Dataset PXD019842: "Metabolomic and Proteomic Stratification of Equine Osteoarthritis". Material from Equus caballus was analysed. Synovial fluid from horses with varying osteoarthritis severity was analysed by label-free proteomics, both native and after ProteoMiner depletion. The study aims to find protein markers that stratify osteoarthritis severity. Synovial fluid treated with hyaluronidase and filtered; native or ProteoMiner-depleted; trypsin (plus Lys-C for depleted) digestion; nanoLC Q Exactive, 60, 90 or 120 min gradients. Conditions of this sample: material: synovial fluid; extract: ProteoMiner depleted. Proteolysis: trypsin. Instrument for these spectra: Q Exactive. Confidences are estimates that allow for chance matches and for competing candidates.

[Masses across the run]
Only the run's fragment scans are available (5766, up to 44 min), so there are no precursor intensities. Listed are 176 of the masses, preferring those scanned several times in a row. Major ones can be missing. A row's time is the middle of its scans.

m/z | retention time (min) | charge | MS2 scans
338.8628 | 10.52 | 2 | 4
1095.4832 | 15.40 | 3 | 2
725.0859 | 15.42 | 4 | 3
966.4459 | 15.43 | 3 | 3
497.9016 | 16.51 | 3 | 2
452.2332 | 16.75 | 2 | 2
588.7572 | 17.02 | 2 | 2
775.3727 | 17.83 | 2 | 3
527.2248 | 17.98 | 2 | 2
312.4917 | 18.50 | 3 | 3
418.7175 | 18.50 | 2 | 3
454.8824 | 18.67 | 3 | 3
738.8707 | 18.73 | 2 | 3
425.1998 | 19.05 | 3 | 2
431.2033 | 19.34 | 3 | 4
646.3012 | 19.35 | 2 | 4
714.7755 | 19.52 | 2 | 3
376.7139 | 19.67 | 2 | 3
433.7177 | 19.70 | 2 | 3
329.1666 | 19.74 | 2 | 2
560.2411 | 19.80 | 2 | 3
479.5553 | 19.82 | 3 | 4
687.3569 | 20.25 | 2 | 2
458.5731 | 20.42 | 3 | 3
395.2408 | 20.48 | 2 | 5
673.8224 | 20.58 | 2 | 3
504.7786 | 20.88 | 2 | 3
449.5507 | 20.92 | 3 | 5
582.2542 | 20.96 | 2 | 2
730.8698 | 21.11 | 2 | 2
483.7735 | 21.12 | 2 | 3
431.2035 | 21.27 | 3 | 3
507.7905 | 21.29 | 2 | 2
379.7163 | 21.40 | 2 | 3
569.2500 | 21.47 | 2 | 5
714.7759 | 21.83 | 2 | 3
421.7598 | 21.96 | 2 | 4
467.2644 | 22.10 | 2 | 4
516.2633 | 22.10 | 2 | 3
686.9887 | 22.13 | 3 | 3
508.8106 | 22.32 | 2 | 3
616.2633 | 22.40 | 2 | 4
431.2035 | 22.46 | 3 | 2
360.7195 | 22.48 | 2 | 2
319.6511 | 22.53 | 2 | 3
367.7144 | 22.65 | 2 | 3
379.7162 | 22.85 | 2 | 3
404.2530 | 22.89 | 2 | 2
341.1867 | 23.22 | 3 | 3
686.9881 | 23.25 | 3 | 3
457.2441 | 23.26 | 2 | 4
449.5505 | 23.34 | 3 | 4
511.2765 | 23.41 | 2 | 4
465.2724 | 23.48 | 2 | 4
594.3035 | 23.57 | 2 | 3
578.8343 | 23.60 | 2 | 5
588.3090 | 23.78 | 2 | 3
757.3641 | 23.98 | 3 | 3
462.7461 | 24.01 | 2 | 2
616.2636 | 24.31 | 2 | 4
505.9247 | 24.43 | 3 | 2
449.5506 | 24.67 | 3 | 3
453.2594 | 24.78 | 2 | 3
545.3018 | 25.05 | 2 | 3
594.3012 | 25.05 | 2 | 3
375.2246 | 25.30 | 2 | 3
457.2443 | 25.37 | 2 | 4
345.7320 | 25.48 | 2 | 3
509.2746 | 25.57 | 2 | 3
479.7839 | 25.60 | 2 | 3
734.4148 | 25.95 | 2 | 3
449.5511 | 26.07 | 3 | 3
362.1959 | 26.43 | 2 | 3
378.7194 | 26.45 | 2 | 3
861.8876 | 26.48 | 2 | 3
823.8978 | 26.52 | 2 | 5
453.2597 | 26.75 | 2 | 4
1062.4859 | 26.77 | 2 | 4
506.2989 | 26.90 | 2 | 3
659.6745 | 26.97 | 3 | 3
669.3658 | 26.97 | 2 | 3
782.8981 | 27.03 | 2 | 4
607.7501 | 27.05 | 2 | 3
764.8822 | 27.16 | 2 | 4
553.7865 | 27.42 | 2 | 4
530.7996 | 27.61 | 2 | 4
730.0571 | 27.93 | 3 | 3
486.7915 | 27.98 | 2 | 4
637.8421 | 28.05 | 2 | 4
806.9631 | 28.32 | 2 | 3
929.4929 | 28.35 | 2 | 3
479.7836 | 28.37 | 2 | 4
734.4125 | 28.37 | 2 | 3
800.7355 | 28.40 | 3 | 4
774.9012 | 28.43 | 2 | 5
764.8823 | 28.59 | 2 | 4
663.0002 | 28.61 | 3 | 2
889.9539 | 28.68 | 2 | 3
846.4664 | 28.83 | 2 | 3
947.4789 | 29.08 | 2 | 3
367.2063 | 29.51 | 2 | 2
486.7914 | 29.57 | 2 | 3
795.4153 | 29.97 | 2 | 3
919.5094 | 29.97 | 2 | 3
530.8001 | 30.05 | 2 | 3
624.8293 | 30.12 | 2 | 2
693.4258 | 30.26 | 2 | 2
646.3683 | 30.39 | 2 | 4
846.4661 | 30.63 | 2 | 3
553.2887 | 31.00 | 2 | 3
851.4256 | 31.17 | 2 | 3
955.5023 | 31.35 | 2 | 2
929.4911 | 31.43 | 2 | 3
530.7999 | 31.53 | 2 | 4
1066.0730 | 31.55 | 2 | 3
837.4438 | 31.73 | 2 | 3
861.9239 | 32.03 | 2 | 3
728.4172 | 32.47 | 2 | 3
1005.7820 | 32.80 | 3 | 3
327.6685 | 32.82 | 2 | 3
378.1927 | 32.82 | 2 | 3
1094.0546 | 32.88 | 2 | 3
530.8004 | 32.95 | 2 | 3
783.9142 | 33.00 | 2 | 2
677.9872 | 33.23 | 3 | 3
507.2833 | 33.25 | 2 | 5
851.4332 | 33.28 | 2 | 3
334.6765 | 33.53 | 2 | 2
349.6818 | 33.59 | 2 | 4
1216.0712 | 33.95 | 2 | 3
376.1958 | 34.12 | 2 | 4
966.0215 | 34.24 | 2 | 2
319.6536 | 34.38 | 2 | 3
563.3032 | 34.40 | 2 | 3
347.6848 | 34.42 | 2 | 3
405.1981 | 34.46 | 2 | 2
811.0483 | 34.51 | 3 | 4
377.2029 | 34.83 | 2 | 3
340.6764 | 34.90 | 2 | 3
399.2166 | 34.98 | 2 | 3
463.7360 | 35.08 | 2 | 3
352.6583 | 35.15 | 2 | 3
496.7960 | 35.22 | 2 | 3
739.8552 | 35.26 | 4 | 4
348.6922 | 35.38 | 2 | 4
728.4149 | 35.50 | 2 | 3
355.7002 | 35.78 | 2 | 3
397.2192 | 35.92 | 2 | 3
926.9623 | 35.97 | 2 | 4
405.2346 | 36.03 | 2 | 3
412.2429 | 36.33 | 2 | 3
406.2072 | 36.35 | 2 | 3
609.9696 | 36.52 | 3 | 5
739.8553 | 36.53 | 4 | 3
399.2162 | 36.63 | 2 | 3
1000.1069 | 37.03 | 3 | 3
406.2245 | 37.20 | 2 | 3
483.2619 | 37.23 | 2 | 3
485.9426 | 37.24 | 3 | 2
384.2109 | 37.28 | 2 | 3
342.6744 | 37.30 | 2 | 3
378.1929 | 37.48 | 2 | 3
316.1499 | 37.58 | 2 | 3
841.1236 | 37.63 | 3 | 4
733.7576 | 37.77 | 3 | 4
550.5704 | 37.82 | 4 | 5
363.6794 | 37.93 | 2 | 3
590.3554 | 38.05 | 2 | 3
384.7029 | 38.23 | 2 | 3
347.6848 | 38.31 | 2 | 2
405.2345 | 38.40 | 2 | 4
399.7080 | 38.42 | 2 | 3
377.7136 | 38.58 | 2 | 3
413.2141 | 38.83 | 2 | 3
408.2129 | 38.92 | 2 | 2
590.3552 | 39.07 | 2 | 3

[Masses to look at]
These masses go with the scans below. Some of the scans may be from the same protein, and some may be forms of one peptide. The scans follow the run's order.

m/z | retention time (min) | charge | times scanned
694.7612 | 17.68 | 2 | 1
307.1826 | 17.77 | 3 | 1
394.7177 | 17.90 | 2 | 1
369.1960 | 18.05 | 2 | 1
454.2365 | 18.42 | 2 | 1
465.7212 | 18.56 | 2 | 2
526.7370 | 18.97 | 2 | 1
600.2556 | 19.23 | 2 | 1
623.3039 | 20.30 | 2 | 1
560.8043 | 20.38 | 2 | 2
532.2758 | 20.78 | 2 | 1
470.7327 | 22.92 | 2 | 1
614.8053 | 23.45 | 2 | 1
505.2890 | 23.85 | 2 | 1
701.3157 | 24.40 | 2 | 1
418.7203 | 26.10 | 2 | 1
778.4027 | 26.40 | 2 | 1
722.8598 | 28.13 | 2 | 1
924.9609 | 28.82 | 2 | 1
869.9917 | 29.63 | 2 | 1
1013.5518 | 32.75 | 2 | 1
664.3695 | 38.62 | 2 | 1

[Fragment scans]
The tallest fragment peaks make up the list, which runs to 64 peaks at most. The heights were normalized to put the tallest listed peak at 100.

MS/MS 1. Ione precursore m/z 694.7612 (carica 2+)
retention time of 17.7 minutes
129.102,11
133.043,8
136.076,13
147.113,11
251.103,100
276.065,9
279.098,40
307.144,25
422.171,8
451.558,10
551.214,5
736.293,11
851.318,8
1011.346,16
Peptide: DYVC(+57.02)DGQEDC(+57.02)K
Confidence: 0.99
From: Basement membrane-specific heparan sulfate proteoglycan core protein (HSPG2, F7DMY7)
Peak assignments: y1 at 147.113, y2 at 307.144, y3 at 422.171, y4 at 551.214, y6 at 736.293, y7 at 851.318, y8 at 1011.346, b2 at 279.098, y1-H2O at 129.102, a2 at 251.103, internal C(+57.02)D at 276.065, immonium C(cam) at 133.043, immonium Y at 136.076

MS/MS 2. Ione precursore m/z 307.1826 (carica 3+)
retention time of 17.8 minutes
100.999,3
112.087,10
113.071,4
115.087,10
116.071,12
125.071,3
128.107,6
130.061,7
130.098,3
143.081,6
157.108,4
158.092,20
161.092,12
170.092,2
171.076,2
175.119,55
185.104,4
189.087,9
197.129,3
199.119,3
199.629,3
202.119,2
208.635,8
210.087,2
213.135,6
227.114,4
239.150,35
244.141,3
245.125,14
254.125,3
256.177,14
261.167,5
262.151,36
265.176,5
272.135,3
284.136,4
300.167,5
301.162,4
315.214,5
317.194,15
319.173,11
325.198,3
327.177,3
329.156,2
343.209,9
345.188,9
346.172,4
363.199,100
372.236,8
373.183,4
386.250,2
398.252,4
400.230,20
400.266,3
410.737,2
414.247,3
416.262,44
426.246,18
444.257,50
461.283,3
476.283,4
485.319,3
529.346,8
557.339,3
Peptide: VRSTITSR
Confidence: 0.99
From: Inter-alpha-trypsin inhibitor heavy chain 2 (ITIH2, F7DAF6)
Peak assignments: y1 at 175.119, y2 at 262.151, y3 at 363.199, y4 at 476.283, y7^2 at 410.737, b2 at 256.177, b3 at 343.209, b4 at 444.257, b5 at 557.339, y1-H2O at 157.108, y1-NH3 at 158.092, y2-H2O at 244.141, y2-NH3 at 245.125, y3-H2O at 345.188, y3-NH3 at 346.172, b2-NH3 at 239.150, b3-H2O at 325.198, b4-H2O at 426.246, a3 at 315.214, a4 at 416.262, a5 at 529.346, internal ST-CO at 161.092, internal ST-H2O at 171.076, internal ST at 189.087, immonium R-NH3 at 112.087

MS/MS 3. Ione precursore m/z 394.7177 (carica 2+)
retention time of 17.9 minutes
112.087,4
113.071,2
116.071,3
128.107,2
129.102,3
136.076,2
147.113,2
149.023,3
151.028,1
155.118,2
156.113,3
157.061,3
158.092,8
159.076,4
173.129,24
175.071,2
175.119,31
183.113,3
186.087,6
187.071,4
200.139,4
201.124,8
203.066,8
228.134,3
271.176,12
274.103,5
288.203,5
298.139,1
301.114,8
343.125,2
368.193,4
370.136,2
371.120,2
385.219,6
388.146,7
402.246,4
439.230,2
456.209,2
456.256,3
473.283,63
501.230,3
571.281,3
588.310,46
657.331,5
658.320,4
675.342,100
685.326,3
Peptide: ISDANLR
Confidence: 0.99
From: Angiotensinogen (AGT, F6W4R2)
Peak assignments: y1 at 175.119, y2 at 288.203, y3 at 402.246, y4 at 473.283, y5 at 588.310, y6 at 675.342, b2 at 201.124, b5 at 501.230, y1-NH3 at 158.092, y2-NH3 at 271.176, y3-NH3 at 385.219, y4-NH3 at 456.256, y5-NH3 at 571.281, y6-H2O at 657.331, y6-NH3 at 658.320, b2-H2O at 183.113, b3-H2O at 298.139, a2 at 173.129, internal DA-CO at 159.076, internal SD-CO at 175.071, internal AN at 186.087, internal DA at 187.071, internal NL-CO at 200.139, internal SD at 203.066, internal NL at 228.134, internal SDA at 274.103, internal DAN at 301.114, internal SDAN at 388.146, immonium R-NH3 at 112.087

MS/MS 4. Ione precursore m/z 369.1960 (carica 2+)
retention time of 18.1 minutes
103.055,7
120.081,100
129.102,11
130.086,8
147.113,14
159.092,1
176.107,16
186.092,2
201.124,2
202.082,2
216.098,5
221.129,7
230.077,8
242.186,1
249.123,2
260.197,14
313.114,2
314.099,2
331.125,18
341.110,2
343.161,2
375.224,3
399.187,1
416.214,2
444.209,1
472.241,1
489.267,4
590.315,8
Peptide: AGSDFIK
Confidence: 0.95
From: Deoxyribose-phosphate aldolase (DERA, A0A3Q2HI48)
Peak assignments: y1 at 147.113, y2 at 260.197, b3 at 216.098, b4 at 331.125, y1-H2O at 129.102, y1-NH3 at 130.086, y2-H2O at 242.186, b4-H2O at 313.114, immonium F at 120.081

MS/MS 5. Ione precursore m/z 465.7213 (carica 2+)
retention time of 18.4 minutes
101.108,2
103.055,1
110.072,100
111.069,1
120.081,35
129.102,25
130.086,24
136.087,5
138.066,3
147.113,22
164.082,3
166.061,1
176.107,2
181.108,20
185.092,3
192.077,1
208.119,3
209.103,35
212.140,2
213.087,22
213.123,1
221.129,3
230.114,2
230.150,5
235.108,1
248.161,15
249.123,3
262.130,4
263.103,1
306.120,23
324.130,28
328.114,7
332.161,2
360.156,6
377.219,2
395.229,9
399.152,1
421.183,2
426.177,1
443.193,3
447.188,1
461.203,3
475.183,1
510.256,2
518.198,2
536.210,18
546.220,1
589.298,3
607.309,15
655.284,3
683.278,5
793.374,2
Peptide: HADPDFTK
Confidence: 0.99
From: Inter-alpha-trypsin inhibitor heavy chain 2 (ITIH2, F7DAF6)
Peak assignments: y1 at 147.113, y2 at 248.161, y3 at 395.229, y4 at 510.256, y5 at 607.309, y7 at 793.374, b2 at 209.103, b3 at 324.130, b4 at 421.183, b5 at 536.210, b6 at 683.278, y1-H2O at 129.102, y1-NH3 at 130.086, y2-H2O at 230.150, y3-H2O at 377.219, y5-H2O at 589.298, b3-H2O at 306.120, b5-H2O at 518.198, a2 at 181.108, a6 at 655.284, internal DP-CO at 185.092, internal DP at 213.087, internal FT-CO at 221.129, internal DF-CO at 235.108, internal FT at 249.123, internal DF at 263.103, internal DPD at 328.114, internal PDF at 360.156, internal ADPD at 399.152, internal PDFT at 461.203, internal DPDF at 475.183, immonium K at 101.108, immonium H at 110.072, immonium F at 120.081

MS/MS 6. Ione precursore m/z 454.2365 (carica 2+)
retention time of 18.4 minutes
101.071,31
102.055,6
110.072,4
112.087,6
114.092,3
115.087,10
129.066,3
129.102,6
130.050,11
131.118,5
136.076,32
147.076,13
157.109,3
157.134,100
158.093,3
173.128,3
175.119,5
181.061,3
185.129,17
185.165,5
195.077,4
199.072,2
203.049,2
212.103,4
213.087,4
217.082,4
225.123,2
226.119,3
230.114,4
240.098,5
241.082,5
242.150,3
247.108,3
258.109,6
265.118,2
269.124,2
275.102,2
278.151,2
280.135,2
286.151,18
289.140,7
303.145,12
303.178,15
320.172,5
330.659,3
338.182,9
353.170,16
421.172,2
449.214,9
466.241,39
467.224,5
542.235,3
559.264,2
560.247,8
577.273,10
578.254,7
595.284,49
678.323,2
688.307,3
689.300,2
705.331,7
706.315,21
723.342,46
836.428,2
Peptide: ALQEYRQ
Confidence: 0.99
From: Clusterin (CLU, Q29482)
Peak assignments: y1 at 147.076, y2 at 303.178, y3 at 466.241, y4 at 595.284, y5 at 723.342, y6 at 836.428, b2 at 185.129, y1-H2O at 129.066, y1-NH3 at 130.050, y2-NH3 at 286.151, y3-NH3 at 449.214, y4-H2O at 577.273, y4-NH3 at 578.254, y4-H2O^2 at 289.140, y5-H2O at 705.331, y5-NH3 at 706.315, y5-H2O^2 at 353.170, a2 at 157.134, internal QE-CO at 230.114, internal QE-H2O at 240.098, internal LQ at 242.150, internal QE at 258.109, internal YR at 320.172, internal QEY at 421.172, immonium Q at 101.071, immonium E at 102.055, immonium R-NH3 at 112.087, immonium Y at 136.076

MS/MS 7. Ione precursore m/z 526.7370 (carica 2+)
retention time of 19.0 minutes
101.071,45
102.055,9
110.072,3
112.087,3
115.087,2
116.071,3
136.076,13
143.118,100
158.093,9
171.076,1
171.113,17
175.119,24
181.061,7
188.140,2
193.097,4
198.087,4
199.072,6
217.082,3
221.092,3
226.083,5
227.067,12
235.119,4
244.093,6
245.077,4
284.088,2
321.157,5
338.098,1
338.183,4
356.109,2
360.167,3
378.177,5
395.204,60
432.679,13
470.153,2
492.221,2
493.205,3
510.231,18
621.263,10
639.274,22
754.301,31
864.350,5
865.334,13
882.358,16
Peptide: GLQDEDGYR
Confidence: 0.99
From: C4a anaphylatoxin (LOC100059239, A0A9L0R7H5)
Peak assignments: y1 at 175.119, y2 at 338.183, y3 at 395.204, y4 at 510.231, y5 at 639.274, y6 at 754.301, y7 at 882.358, b2 at 171.113, y1-NH3 at 158.093, y2-NH3 at 321.157, y3-NH3 at 378.177, y4-H2O at 492.221, y4-NH3 at 493.205, y5-H2O at 621.263, y7-H2O at 864.350, y7-NH3 at 865.334, y7-H2O^2 at 432.679, a2 at 143.118, internal GY-CO at 193.097, internal DE-CO at 217.082, internal GY at 221.092, internal DE-H2O at 227.067, internal QD at 244.093, internal DE at 245.077, immonium Q at 101.071, immonium E at 102.055, immonium R-NH3 at 112.087, immonium Y at 136.076

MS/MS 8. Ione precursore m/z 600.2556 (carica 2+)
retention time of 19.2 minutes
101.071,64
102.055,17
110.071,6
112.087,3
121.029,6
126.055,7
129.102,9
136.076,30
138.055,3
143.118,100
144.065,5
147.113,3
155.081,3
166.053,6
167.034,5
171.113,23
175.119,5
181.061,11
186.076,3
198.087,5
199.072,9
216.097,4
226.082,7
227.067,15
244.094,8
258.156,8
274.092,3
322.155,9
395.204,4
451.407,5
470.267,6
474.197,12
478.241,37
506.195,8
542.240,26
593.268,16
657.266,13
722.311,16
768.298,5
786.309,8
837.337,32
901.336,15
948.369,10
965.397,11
Against scan 7, this peptide measures about 147.04 Da heavier. Shared peaks include that scan's b2. Shifted by that mass: scan 7's y1 to 322.155 (y2 here), y3 to 542.240 (y4 here), y4 to 657.266 (y5 here), y5 to 786.309 (y6 here), y6 to 901.336 (y7 here).
Peptide: GLQDEDGYRM(+15.99)
Confidence: 0.99
From: C4a anaphylatoxin (LOC100059239, A0A9L0R7H5)
Peak assignments: y1 at 166.053, y2 at 322.155, y4 at 542.240, y5 at 657.266, y6 at 786.309, y7 at 901.336, b2 at 171.113, y2-CH4SO at 258.156, y4-CH4SO at 478.241, y5-CH4SO at 593.268, y6-CH4SO at 722.311, y6-H2O at 768.298, y7-CH4SO at 837.337, y8-CH4SO at 965.397, y8-H2O^2 at 506.195, a2 at 143.118, internal QD-CO at 216.097, internal QD at 244.094, immonium Q at 101.071, immonium E at 102.055, immonium R-NH3 at 112.087, immonium Y at 136.076

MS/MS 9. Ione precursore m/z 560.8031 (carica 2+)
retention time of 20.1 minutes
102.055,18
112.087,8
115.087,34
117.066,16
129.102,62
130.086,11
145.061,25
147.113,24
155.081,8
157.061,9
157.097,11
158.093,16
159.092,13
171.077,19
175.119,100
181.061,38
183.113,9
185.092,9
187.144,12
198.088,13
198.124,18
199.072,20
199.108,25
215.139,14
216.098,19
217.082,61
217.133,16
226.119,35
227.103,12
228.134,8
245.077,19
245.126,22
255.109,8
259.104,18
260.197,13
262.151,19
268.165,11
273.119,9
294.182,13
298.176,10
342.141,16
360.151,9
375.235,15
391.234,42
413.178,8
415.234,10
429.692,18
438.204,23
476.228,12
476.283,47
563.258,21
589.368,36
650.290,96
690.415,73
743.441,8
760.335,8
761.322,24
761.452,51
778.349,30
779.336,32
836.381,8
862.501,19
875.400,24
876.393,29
Peptide: SGNTATLTISR
Confidence: 0.99
From: a variant or close relative of Immmunoglobulin lambda light chain variable region (IGL, A0A0A1E470)
Peak assignments: y1 at 175.119, y2 at 262.151, y3 at 375.235, y4 at 476.283, y5 at 589.368, y6 at 690.415, y7 at 761.452, y8 at 862.501, b2 at 145.061, b3 at 259.104, b4 at 360.151, y1-NH3 at 158.093, y2-NH3 at 245.126, y7-H2O at 743.441, b4-H2O at 342.141, b5-H2O at 413.178, a2 at 117.066, internal GNT-H2O at 255.109, internal GNT at 273.119, immonium R-NH3 at 112.087

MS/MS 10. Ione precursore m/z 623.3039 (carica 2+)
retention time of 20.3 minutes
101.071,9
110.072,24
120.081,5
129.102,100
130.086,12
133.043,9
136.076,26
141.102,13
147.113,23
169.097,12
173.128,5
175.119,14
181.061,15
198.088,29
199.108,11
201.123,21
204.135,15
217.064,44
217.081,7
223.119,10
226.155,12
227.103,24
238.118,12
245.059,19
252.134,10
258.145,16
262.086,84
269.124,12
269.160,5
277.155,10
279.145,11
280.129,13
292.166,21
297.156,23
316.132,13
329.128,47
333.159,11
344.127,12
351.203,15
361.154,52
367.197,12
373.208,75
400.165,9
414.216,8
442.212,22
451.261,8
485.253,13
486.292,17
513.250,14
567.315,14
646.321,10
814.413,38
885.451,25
Peptide: M(+15.99)NVAPAC(+57.02)LPEK
Confidence: 0.99
From: Coagulation factor X (F10, F6TDH5)
Peak assignments: y1 at 147.113, y3 at 373.208, y4 at 486.292, y5 at 646.321, y7 at 814.413, y8 at 885.451, b2 at 262.086, b3 at 361.154, y1-H2O at 129.102, y1-NH3 at 130.086, y2-H2O at 258.145, b2-CH4SO at 198.088, b2-NH3 at 245.059, b3-CH4SO at 297.156, b3-NH3 at 344.127, a3 at 333.159, internal PAC(+57.02) at 329.128, internal APAC(+57.02) at 400.165, internal PAC(+57.02)L at 442.212, immonium C(cam) at 133.043

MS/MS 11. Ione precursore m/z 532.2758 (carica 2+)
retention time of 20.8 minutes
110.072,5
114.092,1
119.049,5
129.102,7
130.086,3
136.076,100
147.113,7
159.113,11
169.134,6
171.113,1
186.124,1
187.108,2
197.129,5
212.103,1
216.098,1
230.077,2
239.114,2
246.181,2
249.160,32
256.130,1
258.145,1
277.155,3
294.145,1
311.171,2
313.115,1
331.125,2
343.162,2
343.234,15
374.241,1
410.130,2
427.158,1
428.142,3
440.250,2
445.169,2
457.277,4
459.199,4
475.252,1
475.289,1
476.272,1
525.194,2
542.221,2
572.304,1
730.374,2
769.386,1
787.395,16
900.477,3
Peptide: YLGGTDNPVK
Confidence: 0.99
From: Carboxylic ester hydrolase (LOC100050685, A0A9L0SFT5)
Peak assignments: y1 at 147.113, y2 at 246.181, y3 at 343.234, y4 at 457.277, y5 at 572.304, y7 at 730.374, y8 at 787.395, y9 at 900.477, b2 at 277.155, y1-H2O at 129.102, y1-NH3 at 130.086, y4-NH3 at 440.250, y8-H2O at 769.386, a2 at 249.160, internal PV-CO at 169.134, internal LG at 171.113, internal PV at 197.129, internal NP at 212.103, internal GGT at 216.098, internal DN at 230.077, internal NPV at 311.171, internal TDN-H2O at 313.115, internal TDN at 331.125, immonium Y at 136.076

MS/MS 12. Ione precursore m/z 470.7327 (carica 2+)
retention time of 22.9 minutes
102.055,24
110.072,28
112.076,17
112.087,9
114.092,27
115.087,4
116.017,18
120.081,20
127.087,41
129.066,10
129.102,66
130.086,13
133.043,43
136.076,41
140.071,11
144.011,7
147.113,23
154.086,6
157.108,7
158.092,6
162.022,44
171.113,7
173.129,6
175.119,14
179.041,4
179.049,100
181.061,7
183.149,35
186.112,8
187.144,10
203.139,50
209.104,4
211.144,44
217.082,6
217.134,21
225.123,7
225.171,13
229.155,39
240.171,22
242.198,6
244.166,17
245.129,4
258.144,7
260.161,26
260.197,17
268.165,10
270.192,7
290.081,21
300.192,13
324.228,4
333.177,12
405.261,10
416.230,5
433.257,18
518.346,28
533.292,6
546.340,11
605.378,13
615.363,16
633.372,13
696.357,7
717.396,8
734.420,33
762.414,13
Peptide: RIYLSEC(+57.02)
Confidence: 0.95
From: Plasminogen (PLG, A0A9L0SQ87)
Peak assignments: y1 at 179.049, b2 at 270.192, b3 at 433.257, b4 at 546.340, b5 at 633.372, b6 at 762.414, y2-H2O at 290.081, b3-NH3 at 416.230, b5-H2O at 615.363, a2 at 242.198, a3 at 405.261, a4 at 518.346, a5 at 605.378, a6 at 734.420, immonium E at 102.055, immonium R-NH3 at 112.087, immonium C(cam) at 133.043, immonium Y at 136.076

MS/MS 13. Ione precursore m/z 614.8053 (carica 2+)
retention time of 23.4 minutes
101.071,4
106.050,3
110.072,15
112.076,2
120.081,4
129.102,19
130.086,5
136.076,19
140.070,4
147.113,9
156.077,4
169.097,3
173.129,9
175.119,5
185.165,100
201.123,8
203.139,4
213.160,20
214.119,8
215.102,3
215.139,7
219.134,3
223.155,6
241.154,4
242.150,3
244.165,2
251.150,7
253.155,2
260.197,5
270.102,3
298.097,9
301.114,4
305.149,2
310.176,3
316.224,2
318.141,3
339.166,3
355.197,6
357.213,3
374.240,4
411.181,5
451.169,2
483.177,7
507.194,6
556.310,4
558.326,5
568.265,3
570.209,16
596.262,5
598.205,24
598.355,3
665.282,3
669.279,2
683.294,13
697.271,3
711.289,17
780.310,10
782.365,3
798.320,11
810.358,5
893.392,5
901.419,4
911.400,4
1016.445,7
Peptide: LVDGQC(+57.02)HISLS
Confidence: 0.80
From: C4a anaphylatoxin (LOC100059239, A0A9L0R7H5), if the peptide is right
Peak assignments: y1 at 106.050, y2 at 219.134, y5 at 556.310, y8 at 901.419, y9 at 1016.445, b2 at 213.160, b7 at 810.358, y2-H2O at 201.123, b3-H2O at 310.176, a2 at 185.165, a7 at 782.365, internal DGQ at 301.114, internal C(+57.02)HI at 411.181, internal GQC(+57.02)H at 483.177, immonium Q at 101.071, immonium H at 110.072

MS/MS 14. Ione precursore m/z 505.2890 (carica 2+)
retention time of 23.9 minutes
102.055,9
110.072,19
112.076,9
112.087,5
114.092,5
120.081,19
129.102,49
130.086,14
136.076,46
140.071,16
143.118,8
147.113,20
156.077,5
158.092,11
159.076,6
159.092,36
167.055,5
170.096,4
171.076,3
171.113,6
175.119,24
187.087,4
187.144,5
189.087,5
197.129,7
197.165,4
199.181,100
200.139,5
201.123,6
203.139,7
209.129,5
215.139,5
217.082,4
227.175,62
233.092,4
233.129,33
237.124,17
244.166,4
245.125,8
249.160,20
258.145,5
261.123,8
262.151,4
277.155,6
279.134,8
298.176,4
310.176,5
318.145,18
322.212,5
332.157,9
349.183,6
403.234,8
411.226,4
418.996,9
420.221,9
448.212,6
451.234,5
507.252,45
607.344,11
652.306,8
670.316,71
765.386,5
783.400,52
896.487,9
Peptide: LLIYSASSR
Confidence: 0.99
From: Immmunoglobulin lambda light chain variable region (IGL, A0A0A1E976)
Peak assignments: y1 at 175.119, y2 at 262.151, y3 at 349.183, y4 at 420.221, y5 at 507.252, y6 at 670.316, y7 at 783.400, y8 at 896.487, b2 at 227.175, y1-NH3 at 158.092, y2-NH3 at 245.125, y3-NH3 at 332.157, y6-H2O at 652.306, y7-H2O at 765.386, a2 at 199.181, internal SA at 159.076, internal IY-CO at 249.160, internal IY at 277.155, immonium R-NH3 at 112.087, immonium Y at 136.076

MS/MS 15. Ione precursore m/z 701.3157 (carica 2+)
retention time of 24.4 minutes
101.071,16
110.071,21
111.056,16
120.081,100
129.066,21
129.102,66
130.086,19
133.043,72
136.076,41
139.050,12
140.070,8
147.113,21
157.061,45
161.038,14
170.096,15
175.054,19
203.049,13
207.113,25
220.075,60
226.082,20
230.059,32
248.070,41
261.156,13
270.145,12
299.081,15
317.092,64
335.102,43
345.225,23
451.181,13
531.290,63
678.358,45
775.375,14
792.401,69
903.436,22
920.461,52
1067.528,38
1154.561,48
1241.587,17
Peptide: C(+57.02)SSFQNFGERAV
Confidence: 0.99
From: Albumin (ALB, P35747)
Peak assignments: y3 at 345.225, y5 at 531.290, y6 at 678.358, y7 at 792.401, y8 at 920.461, y9 at 1067.528, y10 at 1154.561, y11 at 1241.587, b2 at 248.070, b3 at 335.102, y7-NH3 at 775.375, y8-NH3 at 903.436, b2-H2O at 230.059, b3-H2O at 317.092, a1 at 133.043, a2 at 220.075, immonium Q at 101.071, immonium F at 120.081

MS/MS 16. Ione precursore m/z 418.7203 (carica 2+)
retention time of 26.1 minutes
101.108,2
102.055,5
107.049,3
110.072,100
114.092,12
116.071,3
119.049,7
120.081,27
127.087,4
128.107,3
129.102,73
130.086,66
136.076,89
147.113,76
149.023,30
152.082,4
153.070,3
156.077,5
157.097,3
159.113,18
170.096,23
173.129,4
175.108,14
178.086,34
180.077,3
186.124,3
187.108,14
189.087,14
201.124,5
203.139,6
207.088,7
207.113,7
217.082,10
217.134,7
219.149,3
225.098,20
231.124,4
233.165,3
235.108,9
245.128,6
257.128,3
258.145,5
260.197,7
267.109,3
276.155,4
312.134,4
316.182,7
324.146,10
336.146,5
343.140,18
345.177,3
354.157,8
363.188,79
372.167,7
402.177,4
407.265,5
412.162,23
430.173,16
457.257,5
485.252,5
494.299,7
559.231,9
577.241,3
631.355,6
Peptide: MPNSFLK
Confidence: 0.90
From: Ryanodine receptor 3 (RYR3, A0A5F5Q173)
Peak assignments: y1 at 147.113, y2 at 260.197, y3 at 407.265, y4 at 494.299, b3 at 343.140, b4 at 430.173, b5 at 577.241, y1-H2O at 129.102, y1-NH3 at 130.086, b4-H2O at 412.162, b5-H2O at 559.231, a4 at 402.177, immonium K at 101.108, immonium F at 120.081

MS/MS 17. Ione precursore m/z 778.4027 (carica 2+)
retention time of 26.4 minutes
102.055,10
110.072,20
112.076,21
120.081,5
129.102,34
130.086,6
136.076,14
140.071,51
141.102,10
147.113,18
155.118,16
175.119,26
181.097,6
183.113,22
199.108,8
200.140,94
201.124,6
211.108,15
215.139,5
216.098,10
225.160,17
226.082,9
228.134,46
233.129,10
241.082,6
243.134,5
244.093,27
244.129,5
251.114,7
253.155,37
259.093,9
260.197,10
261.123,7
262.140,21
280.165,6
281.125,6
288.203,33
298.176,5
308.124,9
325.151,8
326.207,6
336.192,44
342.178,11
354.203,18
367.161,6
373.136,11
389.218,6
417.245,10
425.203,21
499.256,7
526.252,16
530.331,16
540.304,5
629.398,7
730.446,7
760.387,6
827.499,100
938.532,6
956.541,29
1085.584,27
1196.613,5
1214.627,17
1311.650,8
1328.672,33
Peptide: NLNEEEPTVLELR
Confidence: 0.99
From: Paraoxonase (PON1, A0A9L0T0M3)
Peak assignments: y1 at 175.119, y2 at 288.203, y3 at 417.245, y4 at 530.331, y5 at 629.398, y6 at 730.446, y7 at 827.499, y8 at 956.541, y9 at 1085.584, y10 at 1214.627, y11 at 1328.672, b2 at 228.134, b3 at 342.178, y8-H2O at 938.532, y10-H2O at 1196.613, y11-NH3 at 1311.650, b2-NH3 at 211.108, b3-NH3 at 325.151, a2 at 200.140, internal PT-H2O at 181.097, internal TV-H2O at 183.113, internal PT at 199.108, internal TV at 201.124, internal LE-CO at 215.139, internal NE-CO at 216.098, internal NE-H2O at 226.082, internal EE-H2O at 241.082, internal LE at 243.134, internal NE at 244.093, internal EE at 259.093, internal PTV-H2O at 280.165, internal PTV at 298.176, internal NEE at 373.136, internal PTVLE at 540.304, immonium E at 102.055

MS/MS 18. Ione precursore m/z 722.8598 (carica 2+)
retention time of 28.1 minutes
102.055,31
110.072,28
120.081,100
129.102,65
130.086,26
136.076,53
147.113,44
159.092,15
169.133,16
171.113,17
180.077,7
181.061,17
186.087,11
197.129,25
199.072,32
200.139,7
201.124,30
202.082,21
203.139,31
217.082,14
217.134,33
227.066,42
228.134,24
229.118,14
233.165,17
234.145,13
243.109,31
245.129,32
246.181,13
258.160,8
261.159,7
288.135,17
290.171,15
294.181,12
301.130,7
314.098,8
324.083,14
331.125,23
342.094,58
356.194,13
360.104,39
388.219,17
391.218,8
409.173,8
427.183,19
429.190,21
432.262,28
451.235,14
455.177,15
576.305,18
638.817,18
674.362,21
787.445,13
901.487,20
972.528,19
Peptide: EDDLANINQWVK
Confidence: 0.99
From: Serpin family F member 2 (SERPINF2, A0A9L0TER8)
Peak assignments: y1 at 147.113, y2 at 246.181, y3 at 432.262, y5 at 674.362, y6 at 787.445, y7 at 901.487, y8 at 972.528, b3 at 360.104, y1-H2O at 129.102, y1-NH3 at 130.086, b2-H2O at 227.066, b3-H2O at 342.094, b4-H2O at 455.177, a1 at 102.055, a2 at 217.082, internal INQ at 356.194, internal NQW at 429.190, immonium W at 159.092

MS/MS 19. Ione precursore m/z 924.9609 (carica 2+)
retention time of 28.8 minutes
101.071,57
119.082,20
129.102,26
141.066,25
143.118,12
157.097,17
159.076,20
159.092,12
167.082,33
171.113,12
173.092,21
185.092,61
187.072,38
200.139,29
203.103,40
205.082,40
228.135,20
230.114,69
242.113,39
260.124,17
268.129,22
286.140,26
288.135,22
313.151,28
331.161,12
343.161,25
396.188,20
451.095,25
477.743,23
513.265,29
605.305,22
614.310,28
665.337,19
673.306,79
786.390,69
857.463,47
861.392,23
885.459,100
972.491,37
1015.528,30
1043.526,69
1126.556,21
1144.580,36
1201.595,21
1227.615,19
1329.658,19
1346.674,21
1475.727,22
Peptide: TWRNDLVSATTTQVADA
Confidence: 0.99
From: Inter-alpha-trypsin inhibitor heavy chain 2 (ITIH2, F7DAF6)
Peak assignments: y2 at 205.082, b2 at 288.135, b5 at 673.306, b6 at 786.390, b7 at 885.459, b8 at 972.491, b9 at 1043.526, b10 at 1144.580, b12 at 1346.674, y2-H2O at 187.072, b8-H2O^2 at 477.743, b9-H2O^2 at 513.265, b10-H2O at 1126.556, b11-H2O at 1227.615, b11-H2O^2 at 614.310, a7 at 857.463, a9 at 1015.528, internal SA-H2O at 141.066, internal VA-CO at 143.118, internal SA at 159.076, internal VA at 171.113, internal AT at 173.092, internal TT-H2O at 185.092, internal QV-CO at 200.139, internal TT at 203.103, internal QV at 228.135, internal TQ at 230.114, internal SAT-H2O at 242.113, internal SAT at 260.124, internal VAD at 286.140, internal TTQ-H2O at 313.151, internal TTQ at 331.161, internal NDL at 343.161, immonium Q at 101.071, immonium W at 159.092

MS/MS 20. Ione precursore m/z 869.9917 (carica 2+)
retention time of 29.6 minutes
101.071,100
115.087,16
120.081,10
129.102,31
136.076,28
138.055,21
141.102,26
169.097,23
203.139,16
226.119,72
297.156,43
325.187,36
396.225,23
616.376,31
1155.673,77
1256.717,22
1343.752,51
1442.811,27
Peptide: APQVSTPTLVEIGRTLG
Confidence: 0.90
From: Albumin (ALB, P35747)
Peak assignments: y6 at 616.376, y11 at 1155.673, y12 at 1256.717, y13 at 1343.752, y14 at 1442.811, b2 at 169.097, b3 at 297.156, b4 at 396.225, a2 at 141.102, internal PQ at 226.119, internal PQV at 325.187, immonium Q at 101.071

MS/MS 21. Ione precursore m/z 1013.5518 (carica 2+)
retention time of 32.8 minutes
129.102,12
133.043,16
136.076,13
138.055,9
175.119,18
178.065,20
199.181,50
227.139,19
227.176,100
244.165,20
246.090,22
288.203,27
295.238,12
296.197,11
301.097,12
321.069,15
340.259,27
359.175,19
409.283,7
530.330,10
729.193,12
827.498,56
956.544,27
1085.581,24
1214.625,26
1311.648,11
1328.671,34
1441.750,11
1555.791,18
Relative to scan 17, the neutral mass is about 470.30 Da heavier. Shared peaks include scan 17's y1, y2, y4, y7, y8, y9, y10 and y11.
Peptide: ILLMNLNEEEPTVLELR
Confidence: 0.99
From: Paraoxonase (PON1, A0A9L0T0M3)
Peak assignments: y1 at 175.119, y2 at 288.203, y4 at 530.330, y7 at 827.498, y8 at 956.544, y9 at 1085.581, y10 at 1214.625, y11 at 1328.671, y12 at 1441.750, y13 at 1555.791, b2 at 227.176, b3 at 340.259, y11-NH3 at 1311.648, a2 at 199.181, internal MN at 246.090, internal LMN at 359.175

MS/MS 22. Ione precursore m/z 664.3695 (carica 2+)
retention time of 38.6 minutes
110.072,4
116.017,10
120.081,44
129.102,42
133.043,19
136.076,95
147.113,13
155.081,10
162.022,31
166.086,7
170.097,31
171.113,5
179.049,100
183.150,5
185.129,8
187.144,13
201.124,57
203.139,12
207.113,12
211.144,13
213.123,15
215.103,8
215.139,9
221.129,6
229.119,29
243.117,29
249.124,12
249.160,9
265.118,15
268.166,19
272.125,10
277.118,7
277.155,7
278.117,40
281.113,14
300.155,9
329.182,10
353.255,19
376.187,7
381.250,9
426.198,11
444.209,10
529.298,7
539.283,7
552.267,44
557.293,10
Peptide: DIASGLIGPLIVC(+57.02)
Confidence: 0.99
From: Ceruloplasmin (CP, F6PQ46)
Peak assignments: y1 at 179.049, y2 at 278.117, b2 at 229.119, b3 at 300.155, b5 at 444.209, b6 at 557.293, b5-H2O at 426.198, b6-H2O at 539.283, a2 at 201.124, a6 at 529.298, internal IGP at 268.166, internal IASG at 329.182, internal LIGP at 381.250, immonium C(cam) at 133.043

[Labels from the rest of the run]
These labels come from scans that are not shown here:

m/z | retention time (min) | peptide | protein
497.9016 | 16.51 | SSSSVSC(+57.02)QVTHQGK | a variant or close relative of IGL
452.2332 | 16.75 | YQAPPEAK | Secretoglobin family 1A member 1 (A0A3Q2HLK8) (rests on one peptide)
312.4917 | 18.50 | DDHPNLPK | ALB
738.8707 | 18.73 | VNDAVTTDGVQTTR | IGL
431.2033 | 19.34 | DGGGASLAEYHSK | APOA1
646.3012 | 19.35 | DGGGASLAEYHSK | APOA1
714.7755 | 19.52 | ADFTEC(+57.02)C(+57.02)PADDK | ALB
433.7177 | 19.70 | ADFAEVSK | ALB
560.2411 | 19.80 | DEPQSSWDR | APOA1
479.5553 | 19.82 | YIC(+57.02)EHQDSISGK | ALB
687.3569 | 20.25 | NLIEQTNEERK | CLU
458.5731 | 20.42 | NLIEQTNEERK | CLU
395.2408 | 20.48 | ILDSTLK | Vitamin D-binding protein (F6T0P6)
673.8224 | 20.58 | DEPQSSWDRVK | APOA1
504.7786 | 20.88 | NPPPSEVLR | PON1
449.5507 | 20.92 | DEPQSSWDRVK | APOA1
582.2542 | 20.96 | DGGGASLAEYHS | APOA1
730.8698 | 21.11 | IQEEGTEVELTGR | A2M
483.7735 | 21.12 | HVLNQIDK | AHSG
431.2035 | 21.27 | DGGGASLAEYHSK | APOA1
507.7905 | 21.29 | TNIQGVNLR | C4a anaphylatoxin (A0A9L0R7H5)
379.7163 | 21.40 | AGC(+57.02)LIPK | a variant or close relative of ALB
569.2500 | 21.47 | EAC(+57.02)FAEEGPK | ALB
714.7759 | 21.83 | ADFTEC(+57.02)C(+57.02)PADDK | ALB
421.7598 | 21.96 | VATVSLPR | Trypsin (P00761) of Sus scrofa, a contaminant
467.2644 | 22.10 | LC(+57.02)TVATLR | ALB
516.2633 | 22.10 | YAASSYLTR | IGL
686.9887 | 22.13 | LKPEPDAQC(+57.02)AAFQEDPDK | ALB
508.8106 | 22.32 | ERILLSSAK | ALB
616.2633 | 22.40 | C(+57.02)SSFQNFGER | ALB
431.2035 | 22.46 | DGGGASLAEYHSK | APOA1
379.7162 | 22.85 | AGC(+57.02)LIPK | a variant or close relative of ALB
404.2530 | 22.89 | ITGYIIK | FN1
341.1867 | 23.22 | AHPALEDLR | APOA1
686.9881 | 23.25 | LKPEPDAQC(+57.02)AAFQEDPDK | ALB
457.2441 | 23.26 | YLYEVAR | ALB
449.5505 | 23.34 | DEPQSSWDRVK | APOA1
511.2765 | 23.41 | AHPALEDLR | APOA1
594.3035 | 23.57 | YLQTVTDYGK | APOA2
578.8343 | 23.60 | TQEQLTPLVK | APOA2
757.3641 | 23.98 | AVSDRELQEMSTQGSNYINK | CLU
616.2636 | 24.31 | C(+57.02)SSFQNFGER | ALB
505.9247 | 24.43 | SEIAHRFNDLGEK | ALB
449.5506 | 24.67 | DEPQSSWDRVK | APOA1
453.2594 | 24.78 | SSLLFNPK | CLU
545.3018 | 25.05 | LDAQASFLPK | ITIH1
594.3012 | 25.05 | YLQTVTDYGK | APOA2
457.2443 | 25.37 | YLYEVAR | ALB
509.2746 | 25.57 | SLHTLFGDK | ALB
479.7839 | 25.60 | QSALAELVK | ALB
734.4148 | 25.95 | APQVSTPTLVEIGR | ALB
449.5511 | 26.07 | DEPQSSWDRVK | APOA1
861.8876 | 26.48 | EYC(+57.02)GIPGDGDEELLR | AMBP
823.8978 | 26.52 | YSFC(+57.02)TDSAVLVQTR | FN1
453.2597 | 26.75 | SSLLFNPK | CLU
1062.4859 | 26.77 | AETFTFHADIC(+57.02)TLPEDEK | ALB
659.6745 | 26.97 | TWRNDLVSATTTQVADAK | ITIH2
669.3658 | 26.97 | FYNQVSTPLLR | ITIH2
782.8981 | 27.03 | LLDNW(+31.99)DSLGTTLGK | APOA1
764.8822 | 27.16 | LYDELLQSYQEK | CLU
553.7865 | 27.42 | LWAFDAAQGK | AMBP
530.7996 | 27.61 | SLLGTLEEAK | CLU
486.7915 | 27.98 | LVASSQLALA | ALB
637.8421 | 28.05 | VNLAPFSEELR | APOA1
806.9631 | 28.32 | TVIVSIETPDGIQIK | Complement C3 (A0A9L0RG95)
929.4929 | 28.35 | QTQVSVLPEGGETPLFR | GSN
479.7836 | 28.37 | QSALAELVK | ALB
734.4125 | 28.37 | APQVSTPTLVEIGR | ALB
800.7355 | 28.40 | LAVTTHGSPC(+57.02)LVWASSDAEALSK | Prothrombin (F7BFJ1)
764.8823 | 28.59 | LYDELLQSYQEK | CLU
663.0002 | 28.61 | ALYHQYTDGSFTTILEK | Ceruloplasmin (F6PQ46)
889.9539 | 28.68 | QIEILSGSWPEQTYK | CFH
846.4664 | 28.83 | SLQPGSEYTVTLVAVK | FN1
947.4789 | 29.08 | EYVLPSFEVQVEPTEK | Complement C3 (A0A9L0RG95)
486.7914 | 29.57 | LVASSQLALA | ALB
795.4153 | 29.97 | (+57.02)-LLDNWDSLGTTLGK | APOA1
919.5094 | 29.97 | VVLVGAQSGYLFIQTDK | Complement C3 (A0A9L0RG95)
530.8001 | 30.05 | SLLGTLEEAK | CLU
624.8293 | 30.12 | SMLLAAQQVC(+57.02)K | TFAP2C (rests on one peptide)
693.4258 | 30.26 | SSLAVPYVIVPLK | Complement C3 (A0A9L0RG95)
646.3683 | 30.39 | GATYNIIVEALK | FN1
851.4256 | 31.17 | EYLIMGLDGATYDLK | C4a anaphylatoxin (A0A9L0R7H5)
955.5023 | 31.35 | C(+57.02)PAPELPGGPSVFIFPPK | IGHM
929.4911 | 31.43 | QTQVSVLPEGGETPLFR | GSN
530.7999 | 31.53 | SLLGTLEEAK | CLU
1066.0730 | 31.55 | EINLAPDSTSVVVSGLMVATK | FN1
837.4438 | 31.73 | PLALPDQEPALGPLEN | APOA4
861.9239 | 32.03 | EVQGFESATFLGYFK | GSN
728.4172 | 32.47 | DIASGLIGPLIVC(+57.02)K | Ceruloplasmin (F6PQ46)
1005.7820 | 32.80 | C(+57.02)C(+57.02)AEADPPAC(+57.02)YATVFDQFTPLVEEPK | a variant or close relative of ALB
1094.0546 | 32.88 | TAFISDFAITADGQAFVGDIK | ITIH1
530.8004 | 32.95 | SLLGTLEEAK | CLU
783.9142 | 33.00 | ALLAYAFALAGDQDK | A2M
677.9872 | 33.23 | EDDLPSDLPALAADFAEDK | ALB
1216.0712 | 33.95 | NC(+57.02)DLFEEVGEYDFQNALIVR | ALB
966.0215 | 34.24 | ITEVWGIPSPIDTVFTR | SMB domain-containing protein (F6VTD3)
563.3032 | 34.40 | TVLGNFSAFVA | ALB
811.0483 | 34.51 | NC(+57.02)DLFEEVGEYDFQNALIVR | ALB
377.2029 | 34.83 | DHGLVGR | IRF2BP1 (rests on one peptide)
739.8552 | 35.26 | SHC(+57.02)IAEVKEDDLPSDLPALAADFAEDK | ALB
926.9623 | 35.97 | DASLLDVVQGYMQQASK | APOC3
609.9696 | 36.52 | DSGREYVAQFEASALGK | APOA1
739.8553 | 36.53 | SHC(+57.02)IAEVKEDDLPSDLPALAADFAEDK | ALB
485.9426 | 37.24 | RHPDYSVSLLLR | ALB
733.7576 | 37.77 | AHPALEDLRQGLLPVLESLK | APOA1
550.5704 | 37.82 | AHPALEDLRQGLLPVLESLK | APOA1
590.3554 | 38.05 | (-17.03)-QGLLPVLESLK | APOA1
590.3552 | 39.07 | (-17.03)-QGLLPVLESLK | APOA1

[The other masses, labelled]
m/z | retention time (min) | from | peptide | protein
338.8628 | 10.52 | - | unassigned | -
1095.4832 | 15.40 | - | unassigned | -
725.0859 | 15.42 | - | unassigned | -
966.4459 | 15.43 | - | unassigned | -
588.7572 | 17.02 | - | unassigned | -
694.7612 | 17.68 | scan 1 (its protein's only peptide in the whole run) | DYVC(+57.02)DGQEDC(+57.02)K | HSPG2 (rests on one peptide)
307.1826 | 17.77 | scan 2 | VRSTITSR | ITIH2
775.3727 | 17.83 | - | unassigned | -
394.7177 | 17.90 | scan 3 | ISDANLR | AGT
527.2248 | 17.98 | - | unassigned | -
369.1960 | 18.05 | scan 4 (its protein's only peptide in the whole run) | AGSDFIK | DERA (rests on one peptide)
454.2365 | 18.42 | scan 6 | ALQEYRQ | CLU
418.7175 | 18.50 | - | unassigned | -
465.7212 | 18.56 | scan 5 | HADPDFTK | ITIH2
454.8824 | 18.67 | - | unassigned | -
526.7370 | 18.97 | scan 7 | GLQDEDGYR | C4a anaphylatoxin (A0A9L0R7H5)
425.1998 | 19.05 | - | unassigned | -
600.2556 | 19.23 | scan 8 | GLQDEDGYRM(+15.99) | C4a anaphylatoxin (A0A9L0R7H5)
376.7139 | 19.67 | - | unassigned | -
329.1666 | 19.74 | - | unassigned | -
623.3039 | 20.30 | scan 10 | M(+15.99)NVAPAC(+57.02)LPEK | F10
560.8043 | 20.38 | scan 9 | SGNTATLTISR | a variant or close relative of IGL
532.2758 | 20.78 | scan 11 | YLGGTDNPVK | Carboxylic ester hydrolase (A0A9L0SFT5)
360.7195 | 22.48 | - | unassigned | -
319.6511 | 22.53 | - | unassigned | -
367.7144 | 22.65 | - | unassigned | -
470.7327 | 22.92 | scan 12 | RIYLSEC(+57.02) | PLG
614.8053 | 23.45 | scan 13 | LVDGQC(+57.02)HISLS (uncertain) | C4a anaphylatoxin (A0A9L0R7H5), if the peptide is right
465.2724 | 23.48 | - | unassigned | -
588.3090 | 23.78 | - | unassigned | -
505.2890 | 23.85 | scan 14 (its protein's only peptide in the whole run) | LLIYSASSR | IGL (rests on one peptide)
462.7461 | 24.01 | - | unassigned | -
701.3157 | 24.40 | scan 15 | C(+57.02)SSFQNFGERAV | ALB
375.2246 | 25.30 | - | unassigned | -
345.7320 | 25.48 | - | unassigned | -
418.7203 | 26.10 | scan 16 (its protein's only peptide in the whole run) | MPNSFLK | RYR3 (rests on one peptide)
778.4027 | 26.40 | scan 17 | NLNEEEPTVLELR | PON1
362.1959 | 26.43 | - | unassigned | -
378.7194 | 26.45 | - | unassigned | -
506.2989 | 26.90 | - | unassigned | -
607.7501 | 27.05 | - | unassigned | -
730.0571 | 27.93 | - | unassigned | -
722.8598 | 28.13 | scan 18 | EDDLANINQWVK | SERPINF2
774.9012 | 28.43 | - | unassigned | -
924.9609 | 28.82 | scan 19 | TWRNDLVSATTTQVADA | ITIH2
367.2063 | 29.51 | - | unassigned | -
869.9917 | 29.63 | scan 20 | APQVSTPTLVEIGRTLG | ALB
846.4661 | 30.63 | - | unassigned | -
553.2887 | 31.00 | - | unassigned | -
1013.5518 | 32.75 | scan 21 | ILLMNLNEEEPTVLELR | PON1
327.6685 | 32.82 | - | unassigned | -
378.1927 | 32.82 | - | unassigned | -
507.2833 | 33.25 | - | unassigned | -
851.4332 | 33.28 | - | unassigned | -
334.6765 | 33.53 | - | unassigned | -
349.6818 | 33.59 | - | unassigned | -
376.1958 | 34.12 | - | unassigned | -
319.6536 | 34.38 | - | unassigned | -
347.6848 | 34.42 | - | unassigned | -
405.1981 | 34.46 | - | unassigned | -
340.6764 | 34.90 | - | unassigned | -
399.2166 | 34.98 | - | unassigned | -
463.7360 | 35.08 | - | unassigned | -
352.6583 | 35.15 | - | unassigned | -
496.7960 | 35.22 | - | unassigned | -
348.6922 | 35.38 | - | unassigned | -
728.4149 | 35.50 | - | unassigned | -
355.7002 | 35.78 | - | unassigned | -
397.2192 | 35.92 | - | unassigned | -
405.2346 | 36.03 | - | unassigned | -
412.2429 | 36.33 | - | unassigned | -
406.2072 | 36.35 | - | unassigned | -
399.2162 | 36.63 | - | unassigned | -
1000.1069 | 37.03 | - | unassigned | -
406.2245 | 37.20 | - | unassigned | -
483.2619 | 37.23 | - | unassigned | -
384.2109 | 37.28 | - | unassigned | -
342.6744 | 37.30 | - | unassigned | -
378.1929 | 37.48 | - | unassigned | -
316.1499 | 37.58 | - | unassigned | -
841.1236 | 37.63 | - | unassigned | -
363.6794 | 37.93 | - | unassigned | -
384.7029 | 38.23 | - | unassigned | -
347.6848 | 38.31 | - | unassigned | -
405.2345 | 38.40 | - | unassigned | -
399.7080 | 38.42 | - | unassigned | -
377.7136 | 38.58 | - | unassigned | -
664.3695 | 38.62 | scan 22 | DIASGLIGPLIVC(+57.02) | Ceruloplasmin (F6PQ46)
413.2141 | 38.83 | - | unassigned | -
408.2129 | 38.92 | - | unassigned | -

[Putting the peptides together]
- Scans 2, 5 and 19: 3 peptides of Inter-alpha-trypsin inhibitor heavy chain 2 (ITIH2, F7DAF6). These scans cover residues 77-84, 357-373 and 574-581 of its 946 residues.
- Scans 7 and 8: 2 peptides of C4a anaphylatoxin (LOC100059239, A0A9L0R7H5). These scans cover residues 1605-1614 of its 1744 residues. Scan 13 may belong here too.
- Scans 15 and 20: 2 peptides of Albumin (ALB, P35747). These scans cover residues 223-234 and 438-454 of its 607 residues.
- Scans 17 and 21: 2 peptides of Paraoxonase (PON1, A0A9L0T0M3). These scans cover residues 85-101 of its 355 residues.